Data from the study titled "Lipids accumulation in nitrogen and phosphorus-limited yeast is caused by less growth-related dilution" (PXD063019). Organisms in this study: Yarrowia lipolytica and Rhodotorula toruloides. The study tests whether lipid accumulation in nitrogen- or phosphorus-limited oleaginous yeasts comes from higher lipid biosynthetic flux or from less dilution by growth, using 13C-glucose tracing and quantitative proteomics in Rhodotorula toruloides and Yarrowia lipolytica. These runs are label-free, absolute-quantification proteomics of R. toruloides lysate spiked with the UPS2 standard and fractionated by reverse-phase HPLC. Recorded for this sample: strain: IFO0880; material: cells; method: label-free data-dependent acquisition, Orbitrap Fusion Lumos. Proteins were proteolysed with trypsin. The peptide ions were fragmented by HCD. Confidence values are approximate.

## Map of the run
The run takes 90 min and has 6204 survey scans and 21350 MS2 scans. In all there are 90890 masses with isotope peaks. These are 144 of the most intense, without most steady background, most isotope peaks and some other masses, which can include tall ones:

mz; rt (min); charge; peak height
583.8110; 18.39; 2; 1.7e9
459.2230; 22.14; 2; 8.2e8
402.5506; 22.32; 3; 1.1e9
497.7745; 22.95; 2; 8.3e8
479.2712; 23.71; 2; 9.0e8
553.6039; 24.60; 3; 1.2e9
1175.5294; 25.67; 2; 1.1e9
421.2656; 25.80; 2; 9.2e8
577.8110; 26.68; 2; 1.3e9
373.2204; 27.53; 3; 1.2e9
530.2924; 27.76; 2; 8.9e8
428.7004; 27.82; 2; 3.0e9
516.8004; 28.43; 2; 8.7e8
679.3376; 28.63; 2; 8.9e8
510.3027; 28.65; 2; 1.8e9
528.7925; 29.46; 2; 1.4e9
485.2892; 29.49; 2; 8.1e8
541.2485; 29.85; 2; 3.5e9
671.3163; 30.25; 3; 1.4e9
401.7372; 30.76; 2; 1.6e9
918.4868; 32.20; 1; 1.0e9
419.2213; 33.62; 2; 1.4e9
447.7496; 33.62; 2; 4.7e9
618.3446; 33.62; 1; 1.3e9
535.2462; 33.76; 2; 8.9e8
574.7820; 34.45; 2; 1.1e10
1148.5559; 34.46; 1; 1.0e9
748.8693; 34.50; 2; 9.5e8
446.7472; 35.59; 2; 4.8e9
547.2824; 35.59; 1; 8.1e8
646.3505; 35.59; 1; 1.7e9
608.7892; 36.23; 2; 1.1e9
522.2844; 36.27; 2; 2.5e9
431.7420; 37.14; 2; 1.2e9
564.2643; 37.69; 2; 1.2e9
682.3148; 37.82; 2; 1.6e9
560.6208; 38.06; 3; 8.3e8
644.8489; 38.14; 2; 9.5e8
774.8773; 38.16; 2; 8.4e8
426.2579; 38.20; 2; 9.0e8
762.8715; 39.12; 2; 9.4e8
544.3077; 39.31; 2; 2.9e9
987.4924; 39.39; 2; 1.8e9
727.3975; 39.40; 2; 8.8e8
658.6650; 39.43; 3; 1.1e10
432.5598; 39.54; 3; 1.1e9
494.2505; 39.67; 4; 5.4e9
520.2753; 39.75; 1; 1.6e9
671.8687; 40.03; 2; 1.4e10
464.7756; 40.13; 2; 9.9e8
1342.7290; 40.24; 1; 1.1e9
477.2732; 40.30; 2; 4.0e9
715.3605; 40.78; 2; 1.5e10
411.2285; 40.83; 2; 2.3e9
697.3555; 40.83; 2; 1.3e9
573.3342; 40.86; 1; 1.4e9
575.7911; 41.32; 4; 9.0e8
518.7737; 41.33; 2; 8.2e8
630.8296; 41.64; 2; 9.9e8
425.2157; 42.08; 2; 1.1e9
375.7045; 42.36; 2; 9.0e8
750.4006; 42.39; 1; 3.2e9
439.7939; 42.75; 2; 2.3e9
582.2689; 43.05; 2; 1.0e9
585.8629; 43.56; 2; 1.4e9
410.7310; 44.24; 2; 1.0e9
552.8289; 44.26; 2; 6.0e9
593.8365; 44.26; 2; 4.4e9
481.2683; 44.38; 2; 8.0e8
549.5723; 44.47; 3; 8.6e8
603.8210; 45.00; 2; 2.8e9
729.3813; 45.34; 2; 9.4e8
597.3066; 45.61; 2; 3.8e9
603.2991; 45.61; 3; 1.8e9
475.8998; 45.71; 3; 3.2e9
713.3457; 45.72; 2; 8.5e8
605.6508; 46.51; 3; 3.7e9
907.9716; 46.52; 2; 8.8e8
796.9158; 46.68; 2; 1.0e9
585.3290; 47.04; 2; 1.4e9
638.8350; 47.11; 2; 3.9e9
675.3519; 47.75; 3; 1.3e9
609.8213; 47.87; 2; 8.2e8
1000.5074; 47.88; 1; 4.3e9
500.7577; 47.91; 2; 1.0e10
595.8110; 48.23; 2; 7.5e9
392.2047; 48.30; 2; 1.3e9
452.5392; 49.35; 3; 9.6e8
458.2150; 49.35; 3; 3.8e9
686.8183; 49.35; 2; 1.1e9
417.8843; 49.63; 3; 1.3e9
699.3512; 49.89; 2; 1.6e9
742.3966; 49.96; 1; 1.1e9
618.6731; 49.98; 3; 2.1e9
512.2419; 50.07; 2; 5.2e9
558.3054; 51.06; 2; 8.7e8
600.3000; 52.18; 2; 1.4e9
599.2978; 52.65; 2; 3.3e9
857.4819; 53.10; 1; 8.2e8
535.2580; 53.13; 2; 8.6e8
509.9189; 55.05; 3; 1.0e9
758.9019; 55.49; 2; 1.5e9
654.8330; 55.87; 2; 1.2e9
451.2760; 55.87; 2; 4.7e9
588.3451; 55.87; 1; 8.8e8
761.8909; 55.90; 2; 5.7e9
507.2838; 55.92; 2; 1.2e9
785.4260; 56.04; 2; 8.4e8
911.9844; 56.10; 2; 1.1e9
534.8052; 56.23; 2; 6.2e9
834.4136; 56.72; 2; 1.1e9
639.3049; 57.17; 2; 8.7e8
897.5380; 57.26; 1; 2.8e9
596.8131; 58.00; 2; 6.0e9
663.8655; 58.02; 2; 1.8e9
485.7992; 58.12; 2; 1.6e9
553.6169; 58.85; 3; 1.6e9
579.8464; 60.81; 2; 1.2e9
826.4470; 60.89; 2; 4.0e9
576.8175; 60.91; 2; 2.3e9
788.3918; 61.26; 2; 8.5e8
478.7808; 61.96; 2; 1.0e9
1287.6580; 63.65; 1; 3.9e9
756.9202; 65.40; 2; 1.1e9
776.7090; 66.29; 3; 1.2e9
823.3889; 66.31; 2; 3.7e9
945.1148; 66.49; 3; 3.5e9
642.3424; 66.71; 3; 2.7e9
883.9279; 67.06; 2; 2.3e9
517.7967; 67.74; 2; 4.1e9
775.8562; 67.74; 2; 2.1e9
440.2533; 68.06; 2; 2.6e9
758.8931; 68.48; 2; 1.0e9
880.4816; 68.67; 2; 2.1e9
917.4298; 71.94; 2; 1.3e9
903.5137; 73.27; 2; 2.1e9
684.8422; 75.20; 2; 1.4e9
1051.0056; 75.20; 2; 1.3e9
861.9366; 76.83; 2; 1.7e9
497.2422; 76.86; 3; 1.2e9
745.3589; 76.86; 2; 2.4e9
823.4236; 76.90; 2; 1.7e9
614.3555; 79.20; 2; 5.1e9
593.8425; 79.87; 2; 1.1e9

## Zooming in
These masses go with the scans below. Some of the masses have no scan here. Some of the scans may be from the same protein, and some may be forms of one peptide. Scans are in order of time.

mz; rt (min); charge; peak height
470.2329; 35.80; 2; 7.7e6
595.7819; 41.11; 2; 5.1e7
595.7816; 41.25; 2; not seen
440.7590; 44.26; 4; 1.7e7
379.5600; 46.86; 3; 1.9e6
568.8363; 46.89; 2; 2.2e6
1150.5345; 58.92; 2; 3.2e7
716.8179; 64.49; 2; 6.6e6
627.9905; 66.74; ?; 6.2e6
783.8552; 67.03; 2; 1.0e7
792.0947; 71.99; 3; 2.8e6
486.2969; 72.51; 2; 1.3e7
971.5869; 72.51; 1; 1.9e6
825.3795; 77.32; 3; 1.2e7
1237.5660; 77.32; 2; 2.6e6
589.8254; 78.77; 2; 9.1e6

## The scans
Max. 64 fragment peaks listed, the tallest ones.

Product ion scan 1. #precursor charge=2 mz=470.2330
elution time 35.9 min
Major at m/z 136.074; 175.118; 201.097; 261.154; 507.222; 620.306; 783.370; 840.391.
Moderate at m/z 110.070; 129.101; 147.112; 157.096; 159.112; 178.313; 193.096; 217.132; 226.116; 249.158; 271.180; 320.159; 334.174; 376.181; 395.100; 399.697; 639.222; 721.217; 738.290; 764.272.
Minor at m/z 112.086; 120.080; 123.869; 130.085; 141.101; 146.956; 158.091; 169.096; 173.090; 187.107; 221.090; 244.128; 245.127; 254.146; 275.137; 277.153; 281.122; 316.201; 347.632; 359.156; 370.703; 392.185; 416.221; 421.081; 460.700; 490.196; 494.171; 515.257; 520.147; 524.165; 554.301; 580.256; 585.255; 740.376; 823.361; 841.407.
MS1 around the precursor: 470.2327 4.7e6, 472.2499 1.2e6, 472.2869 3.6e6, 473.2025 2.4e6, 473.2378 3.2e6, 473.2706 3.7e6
Best match: VGYLMDNK
ID confidence: near certain, 99%
Also possible: none close
From: BY PROTMAP: gi|472584499|gb|EMS22093.1| carbohydrate esterase family 9 protein [Rhodosporidium toruloides NP11] gi|647395160|emb|CDR36380.1| RHTO0S02e01354g1_1 [Rhodosporidium toruloides] (FGENESH: predicted gene_17.117, A0A0K3CQY1)
Matched peaks: 129.101 (a2), 130.085 (y1-NH3), 136.074 (Y immonium), 147.112 (y1), 157.096 (b2), 193.096 (internal-GY-CO), 221.090 (internal-GY), 244.128 (y2-NH3), 249.158 (internal-YL-CO), 261.154 (y2), 277.153 (internal-YL), 320.159 (b3), 334.174 (internal-GYL), 359.156 (y3-NH3), 376.181 (y3), 392.185 (y6++), 490.196 (y4-NH3), 507.222 (y4), 620.306 (y5), 783.370 (y6), 823.361 (y7-NH3), 840.391 (y7)

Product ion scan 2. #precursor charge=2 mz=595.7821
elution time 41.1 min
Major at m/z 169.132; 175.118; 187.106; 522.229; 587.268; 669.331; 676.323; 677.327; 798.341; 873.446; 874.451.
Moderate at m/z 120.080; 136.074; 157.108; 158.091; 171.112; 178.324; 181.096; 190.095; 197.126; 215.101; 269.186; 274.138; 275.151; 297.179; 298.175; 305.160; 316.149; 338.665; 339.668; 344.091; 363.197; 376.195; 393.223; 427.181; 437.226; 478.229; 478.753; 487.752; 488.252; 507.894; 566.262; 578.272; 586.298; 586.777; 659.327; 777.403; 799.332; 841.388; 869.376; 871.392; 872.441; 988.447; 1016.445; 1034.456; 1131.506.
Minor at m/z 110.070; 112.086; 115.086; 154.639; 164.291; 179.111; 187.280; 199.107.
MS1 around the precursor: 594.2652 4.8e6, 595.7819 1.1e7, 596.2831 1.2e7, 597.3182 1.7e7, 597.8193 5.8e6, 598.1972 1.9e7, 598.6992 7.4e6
Best match: RYSDFEAFR
ID confidence: near certain, 99%
Also possible: none close
From: Sorting nexin-3 (RHTO0S_18e03158g, A0A061BKW6)
Matched peaks: 112.086 (R-NH3 immonium), 120.080 (F immonium), 136.074 (Y immonium), 157.108 (y1-H2O), 158.091 (y1-NH3), 175.118 (y1), 305.160 (y2-NH3), 376.195 (y3-NH3), 393.223 (y3), 522.229 (b4), 586.777 (precursor-H2O++), 587.268 (precursor-NH3++), 669.331 (y5), 798.341 (b6), 869.376 (b7), 871.392 (y7), 988.447 (a8), 1016.445 (b8), 1034.456 (y8)

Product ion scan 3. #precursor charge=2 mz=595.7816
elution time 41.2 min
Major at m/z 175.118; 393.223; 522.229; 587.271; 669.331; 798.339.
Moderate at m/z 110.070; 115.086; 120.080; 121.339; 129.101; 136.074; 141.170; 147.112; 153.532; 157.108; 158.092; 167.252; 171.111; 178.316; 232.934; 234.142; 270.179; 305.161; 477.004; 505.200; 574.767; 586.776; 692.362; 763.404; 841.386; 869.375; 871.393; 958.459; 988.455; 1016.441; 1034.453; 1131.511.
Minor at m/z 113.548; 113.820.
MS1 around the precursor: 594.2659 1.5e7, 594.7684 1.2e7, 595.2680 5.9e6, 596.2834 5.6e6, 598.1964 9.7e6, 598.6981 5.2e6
Same precursor as scan 2 and at about the same time. Shared peaks include that scan's b6, b7, b8, y1, y3, y5, y7 and y8.
Best match: RYSDFEAFR
ID confidence: near certain, 99%
Also possible: none close
From: Sorting nexin-3 (RHTO0S_18e03158g, A0A061BKW6)
Matched peaks: 120.080 (F immonium), 136.074 (Y immonium), 157.108 (y1-H2O), 158.092 (y1-NH3), 175.118 (y1), 305.161 (y2-NH3), 393.223 (y3), 505.200 (b4-NH3), 522.229 (b4), 586.776 (precursor-H2O++), 587.271 (precursor-NH3++), 669.331 (y5), 798.339 (b6), 869.375 (b7), 871.393 (y7), 988.455 (a8), 1016.441 (b8), 1034.453 (y8)

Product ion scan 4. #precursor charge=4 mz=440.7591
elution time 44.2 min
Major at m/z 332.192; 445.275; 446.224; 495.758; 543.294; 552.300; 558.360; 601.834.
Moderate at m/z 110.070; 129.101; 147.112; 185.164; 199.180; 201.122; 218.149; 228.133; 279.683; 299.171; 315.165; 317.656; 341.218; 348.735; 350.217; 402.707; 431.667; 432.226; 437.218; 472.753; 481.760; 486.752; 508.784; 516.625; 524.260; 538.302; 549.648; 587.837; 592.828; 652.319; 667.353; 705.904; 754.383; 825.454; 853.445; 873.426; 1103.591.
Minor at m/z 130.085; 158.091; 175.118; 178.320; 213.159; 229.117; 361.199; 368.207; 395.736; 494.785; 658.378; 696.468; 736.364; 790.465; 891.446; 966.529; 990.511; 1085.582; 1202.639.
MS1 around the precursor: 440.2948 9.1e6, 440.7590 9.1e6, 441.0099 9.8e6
Best match: LVHGNLRPESVIINAK
ID confidence: near certain, 99%
Also possible: none close
From: BY PROTMAP: gi|342319027|gb|EGU10979.1| Other/SCY1 protein kinase [Rhodotorula glutinis ATCC 204091] (FGENESH: predicted gene_14.87, A0A0K3CTW3)
Matched peaks: 110.070 (H immonium), 129.101 (y1-H2O), 130.085 (y1-NH3), 147.112 (y1), 185.164 (a2), 201.122 (y2-NH3), 213.159 (b2), 218.149 (y2), 228.133 (internal-NL), 279.683 (y5++), 299.171 (internal-INA), 315.165 (y3-NH3), 332.192 (y3), 341.218 (internal-IIN), 350.217 (b3), 395.736 (b7++), 445.275 (y4), 508.784 (b9++), 516.625 (y14+++), 543.294 (b10-H2O++), 549.648 (y15+++), 552.300 (b10++), 558.360 (y5), 592.828 (b11-H2O++), 601.834 (b11++), 658.378 (b12++), 705.904 (y13++), 790.465 (b7), 1085.582 (b10-H2O), 1103.591 (b10)

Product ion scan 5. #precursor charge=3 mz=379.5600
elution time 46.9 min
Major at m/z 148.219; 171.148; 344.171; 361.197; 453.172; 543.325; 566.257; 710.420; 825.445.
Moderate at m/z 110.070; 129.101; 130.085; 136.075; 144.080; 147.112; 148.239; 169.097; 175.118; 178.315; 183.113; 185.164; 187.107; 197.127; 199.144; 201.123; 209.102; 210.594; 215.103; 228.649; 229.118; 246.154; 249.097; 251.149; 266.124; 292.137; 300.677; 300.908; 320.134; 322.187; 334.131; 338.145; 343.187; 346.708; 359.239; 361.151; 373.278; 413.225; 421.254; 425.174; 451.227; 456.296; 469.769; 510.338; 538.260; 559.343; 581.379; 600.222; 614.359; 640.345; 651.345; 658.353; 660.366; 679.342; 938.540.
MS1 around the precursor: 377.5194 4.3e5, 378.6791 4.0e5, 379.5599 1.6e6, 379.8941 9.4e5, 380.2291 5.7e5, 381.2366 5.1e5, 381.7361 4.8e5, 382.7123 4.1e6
Best match: VVLDEAHIIK
ID confidence: near certain, 99%
Also possible: none close
From: SNF2 family DNA-dependent ATPase (AAT19DRAFT_14315, A0A2T0ABB4)
Matched peaks: 110.070 (H immonium), 129.101 (y1-H2O), 130.085 (y1-NH3), 147.112 (y1), 171.148 (a2), 199.144 (b2), 320.134 (internal-EAH-H2O), 322.187 (internal-AHI), 338.145 (internal-EAH), 346.708 (y6-H2O++), 373.278 (y3), 413.225 (y7++), 451.227 (internal-EAHI), 453.172 (internal-DEAH), 469.769 (y8++), 510.338 (y4), 581.379 (y5), 710.420 (y6), 825.445 (y7), 938.540 (y8)

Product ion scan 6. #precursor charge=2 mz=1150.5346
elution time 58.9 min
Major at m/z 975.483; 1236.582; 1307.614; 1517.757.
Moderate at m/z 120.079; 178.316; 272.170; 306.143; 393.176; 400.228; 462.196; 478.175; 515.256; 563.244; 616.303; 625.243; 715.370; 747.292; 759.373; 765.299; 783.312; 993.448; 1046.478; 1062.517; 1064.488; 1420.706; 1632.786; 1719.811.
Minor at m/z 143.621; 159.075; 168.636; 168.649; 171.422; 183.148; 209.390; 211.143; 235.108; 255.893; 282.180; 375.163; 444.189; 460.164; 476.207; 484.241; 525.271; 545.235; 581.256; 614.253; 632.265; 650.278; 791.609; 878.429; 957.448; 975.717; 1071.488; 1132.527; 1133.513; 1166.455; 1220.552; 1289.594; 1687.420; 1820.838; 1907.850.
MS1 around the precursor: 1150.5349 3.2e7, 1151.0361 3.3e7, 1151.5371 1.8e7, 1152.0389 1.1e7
Best match: SAFSSTSDPLASSSPYVTDQPR
ID confidence: near certain, 99%
Also possible: none close
From: Sorting nexin-3 (RHTO0S_18e03158g, A0A061BKW6)
Matched peaks: 120.079 (F immonium), 159.075 (b2), 183.148 (internal-PL-CO), 211.143 (internal-PL), 235.108 (internal-FS), 272.170 (y2), 282.180 (internal-PLA), 306.143 (b3), 375.163 (b4-H2O), 393.176 (b4), 400.228 (y3), 462.196 (b5-H2O), 515.256 (y4), 563.244 (b6-H2O), 581.256 (b6), 616.303 (y5), 650.278 (b7-H2O), 715.370 (y6), 759.373 (y14++), 765.299 (b8-H2O), 783.312 (b8), 878.429 (y7), 975.483 (y8), 993.448 (b10), 1046.478 (b11-H2O), 1062.517 (y9), 1064.488 (b11), 1071.488 (y20++), 1132.527 (y10-NH3), 1133.513 (b12-H2O), 1220.552 (b13-H2O), 1236.582 (y11), 1289.594 (y12-H2O), 1307.614 (y12), 1420.706 (y13), 1517.757 (y14), 1632.786 (y15), 1719.811 (y16), 1820.838 (y17)

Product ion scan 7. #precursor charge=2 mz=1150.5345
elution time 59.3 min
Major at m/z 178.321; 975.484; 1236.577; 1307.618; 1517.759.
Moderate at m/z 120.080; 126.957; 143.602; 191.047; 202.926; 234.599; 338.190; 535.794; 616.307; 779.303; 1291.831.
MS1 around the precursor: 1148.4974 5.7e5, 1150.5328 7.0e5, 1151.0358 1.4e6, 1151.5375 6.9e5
Same precursor as scan 6 and at about the same time. Recurring here: that scan's y5, y8, y11, y12 and y14.
Best match: SAFSSTSDPLASSSPYVTDQPR
ID confidence: toss-up, 60%
Also possible: none close
From: Sorting nexin-3 (RHTO0S_18e03158g, A0A061BKW6), if the peptide is right
Matched peaks: 120.080 (F immonium), 616.307 (y5), 975.484 (y8), 1236.577 (y11), 1307.618 (y12), 1517.759 (y14)

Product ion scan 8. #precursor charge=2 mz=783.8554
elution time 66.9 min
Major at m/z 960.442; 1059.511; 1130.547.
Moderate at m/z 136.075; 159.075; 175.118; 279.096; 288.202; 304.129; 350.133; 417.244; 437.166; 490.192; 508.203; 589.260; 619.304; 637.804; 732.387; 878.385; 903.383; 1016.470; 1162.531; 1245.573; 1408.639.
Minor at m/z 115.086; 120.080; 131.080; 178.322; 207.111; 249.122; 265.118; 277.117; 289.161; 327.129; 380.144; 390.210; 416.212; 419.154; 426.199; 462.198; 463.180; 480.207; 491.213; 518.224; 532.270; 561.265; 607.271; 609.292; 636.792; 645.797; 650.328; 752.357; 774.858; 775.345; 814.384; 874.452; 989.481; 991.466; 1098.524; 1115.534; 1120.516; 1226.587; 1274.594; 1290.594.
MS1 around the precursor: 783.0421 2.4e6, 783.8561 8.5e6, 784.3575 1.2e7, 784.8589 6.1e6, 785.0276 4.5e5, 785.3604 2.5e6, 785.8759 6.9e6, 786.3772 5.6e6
Best match: GTYDAVC[Nethylmaleimide]LSDELR
ID confidence: near certain, 99%
Also possible: none close
From: Protein-lysine N-methyltransferase EFM4 (FGENESH: predicted gene_1.300, A0A0K3C4C4)
Matched peaks: 131.080 (a2), 136.075 (Y immonium), 159.075 (b2), 175.118 (y1), 265.118 (internal-TY), 279.096 (internal-YD), 288.202 (y2), 304.129 (b3-H2O), 350.133 (internal-YDA), 380.144 (internal-TYD), 417.244 (y3), 419.154 (b4-H2O), 437.166 (b4), 480.207 (a5), 490.192 (b5-H2O), 508.203 (b5), 532.270 (y4), 589.260 (b6-H2O), 607.271 (b6), 619.304 (y5), 732.387 (y6), 774.858 (precursor-H2O++), 775.345 (precursor-NH3++), 960.442 (y7), 1059.511 (y8), 1130.547 (y9), 1245.573 (y10), 1408.639 (y11)

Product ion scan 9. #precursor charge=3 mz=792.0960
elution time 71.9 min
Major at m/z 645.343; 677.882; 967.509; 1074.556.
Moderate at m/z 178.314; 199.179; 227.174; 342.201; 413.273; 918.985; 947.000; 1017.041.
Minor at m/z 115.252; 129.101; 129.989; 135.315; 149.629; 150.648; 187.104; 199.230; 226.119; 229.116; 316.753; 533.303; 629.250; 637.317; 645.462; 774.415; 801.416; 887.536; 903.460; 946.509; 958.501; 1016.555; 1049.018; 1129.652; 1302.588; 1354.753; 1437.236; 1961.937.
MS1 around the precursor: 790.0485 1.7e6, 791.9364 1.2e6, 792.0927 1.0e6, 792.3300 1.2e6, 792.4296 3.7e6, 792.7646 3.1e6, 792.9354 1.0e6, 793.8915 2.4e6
Best match: LIDVPPQDRPGQEPTVVSLWK
ID confidence: very likely, 90%
Also possible: none close
From: SNF2 family DNA-dependent ATPase (AAT19DRAFT_14315, A0A2T0ABB4)
Matched peaks: 129.101 (y1-H2O), 199.179 (a2), 226.119 (internal-PQ), 227.174 (b2), 229.116 (internal-ID), 342.201 (b3), 533.303 (y4), 918.985 (y16++), 958.501 (y17-H2O++), 967.509 (y17++), 1016.555 (b9-H2O), 1017.041 (y18++), 1074.556 (y19++)

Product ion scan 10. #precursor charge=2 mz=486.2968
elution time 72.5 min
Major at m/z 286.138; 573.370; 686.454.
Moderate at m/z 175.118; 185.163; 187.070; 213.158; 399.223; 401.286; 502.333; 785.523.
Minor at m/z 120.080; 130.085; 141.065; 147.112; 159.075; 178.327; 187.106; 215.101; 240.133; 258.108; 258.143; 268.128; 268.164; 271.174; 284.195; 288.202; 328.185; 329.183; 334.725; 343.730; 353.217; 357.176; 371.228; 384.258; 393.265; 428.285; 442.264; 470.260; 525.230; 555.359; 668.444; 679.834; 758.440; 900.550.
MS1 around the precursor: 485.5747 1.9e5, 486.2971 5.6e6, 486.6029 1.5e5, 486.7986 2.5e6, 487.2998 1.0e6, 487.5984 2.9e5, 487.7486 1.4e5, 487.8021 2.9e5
Best match: ADVIATLLR
ID confidence: near certain, 99%
Also possible: none close
From: BY PROTMAP: gi|472584499|gb|EMS22093.1| carbohydrate esterase family 9 protein [Rhodosporidium toruloides NP11] gi|647395160|emb|CDR36380.1| RHTO0S02e01354g1_1 [Rhodosporidium toruloides] (FGENESH: predicted gene_17.117, A0A0K3CQY1)
Matched peaks: 159.075 (a2), 175.118 (y1), 185.163 (internal-VI-CO), 187.070 (b2), 187.106 (internal-DV-CO), 213.158 (internal-VI), 215.101 (internal-DV), 258.143 (a3), 268.128 (b3-H2O), 271.174 (y2-NH3), 284.195 (internal-VIA), 286.138 (b3), 288.202 (y2), 328.185 (internal-DVI), 334.725 (y6-H2O++), 343.730 (y6++), 371.228 (a4), 384.258 (y3-NH3), 393.265 (y7++), 399.223 (b4), 401.286 (y3), 442.264 (y8-NH3++), 470.260 (b5), 502.333 (y4), 555.359 (y5-H2O), 573.370 (y5), 668.444 (y6-H2O), 686.454 (y6), 785.523 (y7), 900.550 (y8)

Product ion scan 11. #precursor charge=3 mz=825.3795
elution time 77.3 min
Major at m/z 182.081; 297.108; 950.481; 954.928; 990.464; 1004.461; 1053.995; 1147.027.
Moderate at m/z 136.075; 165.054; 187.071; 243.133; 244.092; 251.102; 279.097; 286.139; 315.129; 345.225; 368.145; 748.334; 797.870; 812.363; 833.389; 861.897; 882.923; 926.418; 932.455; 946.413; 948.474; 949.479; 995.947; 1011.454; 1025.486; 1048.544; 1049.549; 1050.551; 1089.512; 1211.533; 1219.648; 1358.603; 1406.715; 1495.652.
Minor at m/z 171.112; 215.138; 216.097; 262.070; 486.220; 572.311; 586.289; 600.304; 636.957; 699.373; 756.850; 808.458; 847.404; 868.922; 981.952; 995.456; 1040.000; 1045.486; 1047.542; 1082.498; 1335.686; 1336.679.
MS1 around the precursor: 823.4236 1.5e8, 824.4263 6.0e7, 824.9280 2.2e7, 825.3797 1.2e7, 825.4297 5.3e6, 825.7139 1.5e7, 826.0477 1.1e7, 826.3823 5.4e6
Best match: NEAVDMTHLAEFHQVEGVVADY
ID confidence: near certain, 99%
Also possible: none close
From: phenylalanine--tRNA ligase (FGENESH: predicted gene_2.491, A0A0K3CE56)
Matched peaks: 136.075 (Y immonium), 171.112 (internal-AV), 182.081 (y1), 187.071 (internal-EG), 216.097 (a2), 244.092 (b2), 279.097 (y2-H2O), 286.139 (internal-AVD), 297.108 (y2), 315.129 (b3), 368.145 (y3), 748.334 (b13++), 812.363 (b14++), 861.897 (b15++), 926.418 (b16++), 946.413 (b17-NH3++), 954.928 (b17++), 995.456 (b18-H2O++), 995.947 (b18-NH3++), 1004.461 (b18++), 1011.454 (b9), 1045.486 (b19-NH3++), 1053.995 (b19++), 1082.498 (b10), 1089.512 (b20++), 1147.027 (b21++), 1211.533 (b11), 1358.603 (b12), 1495.652 (b13)

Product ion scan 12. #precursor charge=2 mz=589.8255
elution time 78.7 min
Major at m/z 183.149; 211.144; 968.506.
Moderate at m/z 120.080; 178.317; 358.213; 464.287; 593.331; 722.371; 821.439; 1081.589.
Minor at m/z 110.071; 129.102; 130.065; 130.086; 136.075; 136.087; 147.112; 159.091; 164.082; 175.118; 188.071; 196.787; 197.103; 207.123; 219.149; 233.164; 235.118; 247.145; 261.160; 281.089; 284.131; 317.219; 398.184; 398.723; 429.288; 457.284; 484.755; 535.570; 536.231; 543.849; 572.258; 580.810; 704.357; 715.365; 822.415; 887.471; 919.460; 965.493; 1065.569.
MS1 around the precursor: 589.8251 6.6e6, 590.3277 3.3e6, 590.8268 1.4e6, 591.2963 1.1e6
Best match: PLFVEEFGLK
ID confidence: near certain, 99%
Also possible: none close
From: BY PROTMAP: gi|472584037|gb|EMS21653.1| L-arabinokinase [Rhodosporidium toruloides NP11] gi|647400321|emb|CDR45695.1| RHTO0S11e03422g1_1 [Rhodosporidium toruloides] (FGENESH: predicted gene_3.128, A0A0K3CF54)
Matched peaks: 120.080 (F immonium), 129.102 (y1-H2O), 130.086 (y1-NH3), 147.112 (y1), 183.149 (a2), 211.144 (b2), 219.149 (internal-FV-CO), 233.164 (internal-LF-CO), 247.145 (internal-FV), 261.160 (internal-LF), 317.219 (y3), 358.213 (b3), 429.288 (a4), 457.284 (b4), 464.287 (y4), 484.755 (y8++), 593.331 (y5), 704.357 (y6-H2O), 715.365 (b6), 722.371 (y6), 821.439 (y7), 919.460 (b8), 968.506 (y8), 1081.589 (y9)

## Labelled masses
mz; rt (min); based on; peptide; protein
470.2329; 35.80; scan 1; VGYLMDNK; BY PROTMAP: gi|472584499|gb|EMS22093.1| carbohydrate esterase family 9 protein [Rhodosporidium toruloides NP11] gi|647395160|emb|CDR36380.1| RHTO0S02e01354g1_1 [Rhodosporidium toruloides] (A0A0K3CQY1)
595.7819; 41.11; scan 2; RYSDFEAFR; Sorting nexin-3 (A0A061BKW6)
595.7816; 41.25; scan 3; RYSDFEAFR; Sorting nexin-3 (A0A061BKW6)
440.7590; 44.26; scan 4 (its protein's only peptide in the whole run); LVHGNLRPESVIINAK; BY PROTMAP: gi|342319027|gb|EGU10979.1| Other/SCY1 protein kinase [Rhodotorula glutinis ATCC 204091] (A0A0K3CTW3) (rests on one peptide)
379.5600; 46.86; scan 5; VVLDEAHIIK; SNF2 family DNA-dependent ATPase (A0A2T0ABB4)
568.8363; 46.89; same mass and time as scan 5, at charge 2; VVLDEAHIIK; SNF2 family DNA-dependent ATPase (A0A2T0ABB4)
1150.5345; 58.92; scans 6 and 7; SAFSSTSDPLASSSPYVTDQPR; Sorting nexin-3 (A0A061BKW6)
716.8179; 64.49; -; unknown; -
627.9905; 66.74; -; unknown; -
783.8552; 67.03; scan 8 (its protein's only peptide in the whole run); GTYDAVC[Nethylmaleimide]LSDELR; Protein-lysine N-methyltransferase EFM4 (A0A0K3C4C4) (rests on one peptide)
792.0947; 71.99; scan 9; LIDVPPQDRPGQEPTVVSLWK; SNF2 family DNA-dependent ATPase (A0A2T0ABB4)
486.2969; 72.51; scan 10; ADVIATLLR; BY PROTMAP: gi|472584499|gb|EMS22093.1| carbohydrate esterase family 9 protein [Rhodosporidium toruloides NP11] gi|647395160|emb|CDR36380.1| RHTO0S02e01354g1_1 [Rhodosporidium toruloides] (A0A0K3CQY1)
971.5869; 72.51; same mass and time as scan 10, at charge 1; ADVIATLLR; BY PROTMAP: gi|472584499|gb|EMS22093.1| carbohydrate esterase family 9 protein [Rhodosporidium toruloides NP11] gi|647395160|emb|CDR36380.1| RHTO0S02e01354g1_1 [Rhodosporidium toruloides] (A0A0K3CQY1)
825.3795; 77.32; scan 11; NEAVDMTHLAEFHQVEGVVADY; phenylalanine--tRNA ligase (A0A0K3CE56)
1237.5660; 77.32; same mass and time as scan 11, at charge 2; NEAVDMTHLAEFHQVEGVVADY; phenylalanine--tRNA ligase (A0A0K3CE56)
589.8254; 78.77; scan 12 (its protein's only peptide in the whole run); PLFVEEFGLK; BY PROTMAP: gi|472584037|gb|EMS21653.1| L-arabinokinase [Rhodosporidium toruloides NP11] gi|647400321|emb|CDR45695.1| RHTO0S11e03422g1_1 [Rhodosporidium toruloides] (A0A0K3CF54) (rests on one peptide)

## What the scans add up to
- Scans 1 and 10: 2 peptides of BY PROTMAP: gi|472584499|gb|EMS22093.1| carbohydrate esterase family 9 protein [Rhodosporidium toruloides NP11] gi|647395160|emb|CDR36380.1| RHTO0S02e01354g1_1 [Rhodosporidium toruloides] (FGENESH: predicted gene_17.117, A0A0K3CQY1). These scans cover residues 340-347 and 836-844 of its 1003 residues.
- Scans 2, 3 and 6: 2 peptides of Sorting nexin-3 (RHTO0S_18e03158g, A0A061BKW6). These scans cover residues 39-60 and 162-170 of its 241 residues. Scan 7 may belong here too.
- Scans 5 and 9: 2 peptides of SNF2 family DNA-dependent ATPase (AAT19DRAFT_14315, A0A2T0ABB4). These scans cover residues 619-639 and 982-991 of its 1546 residues.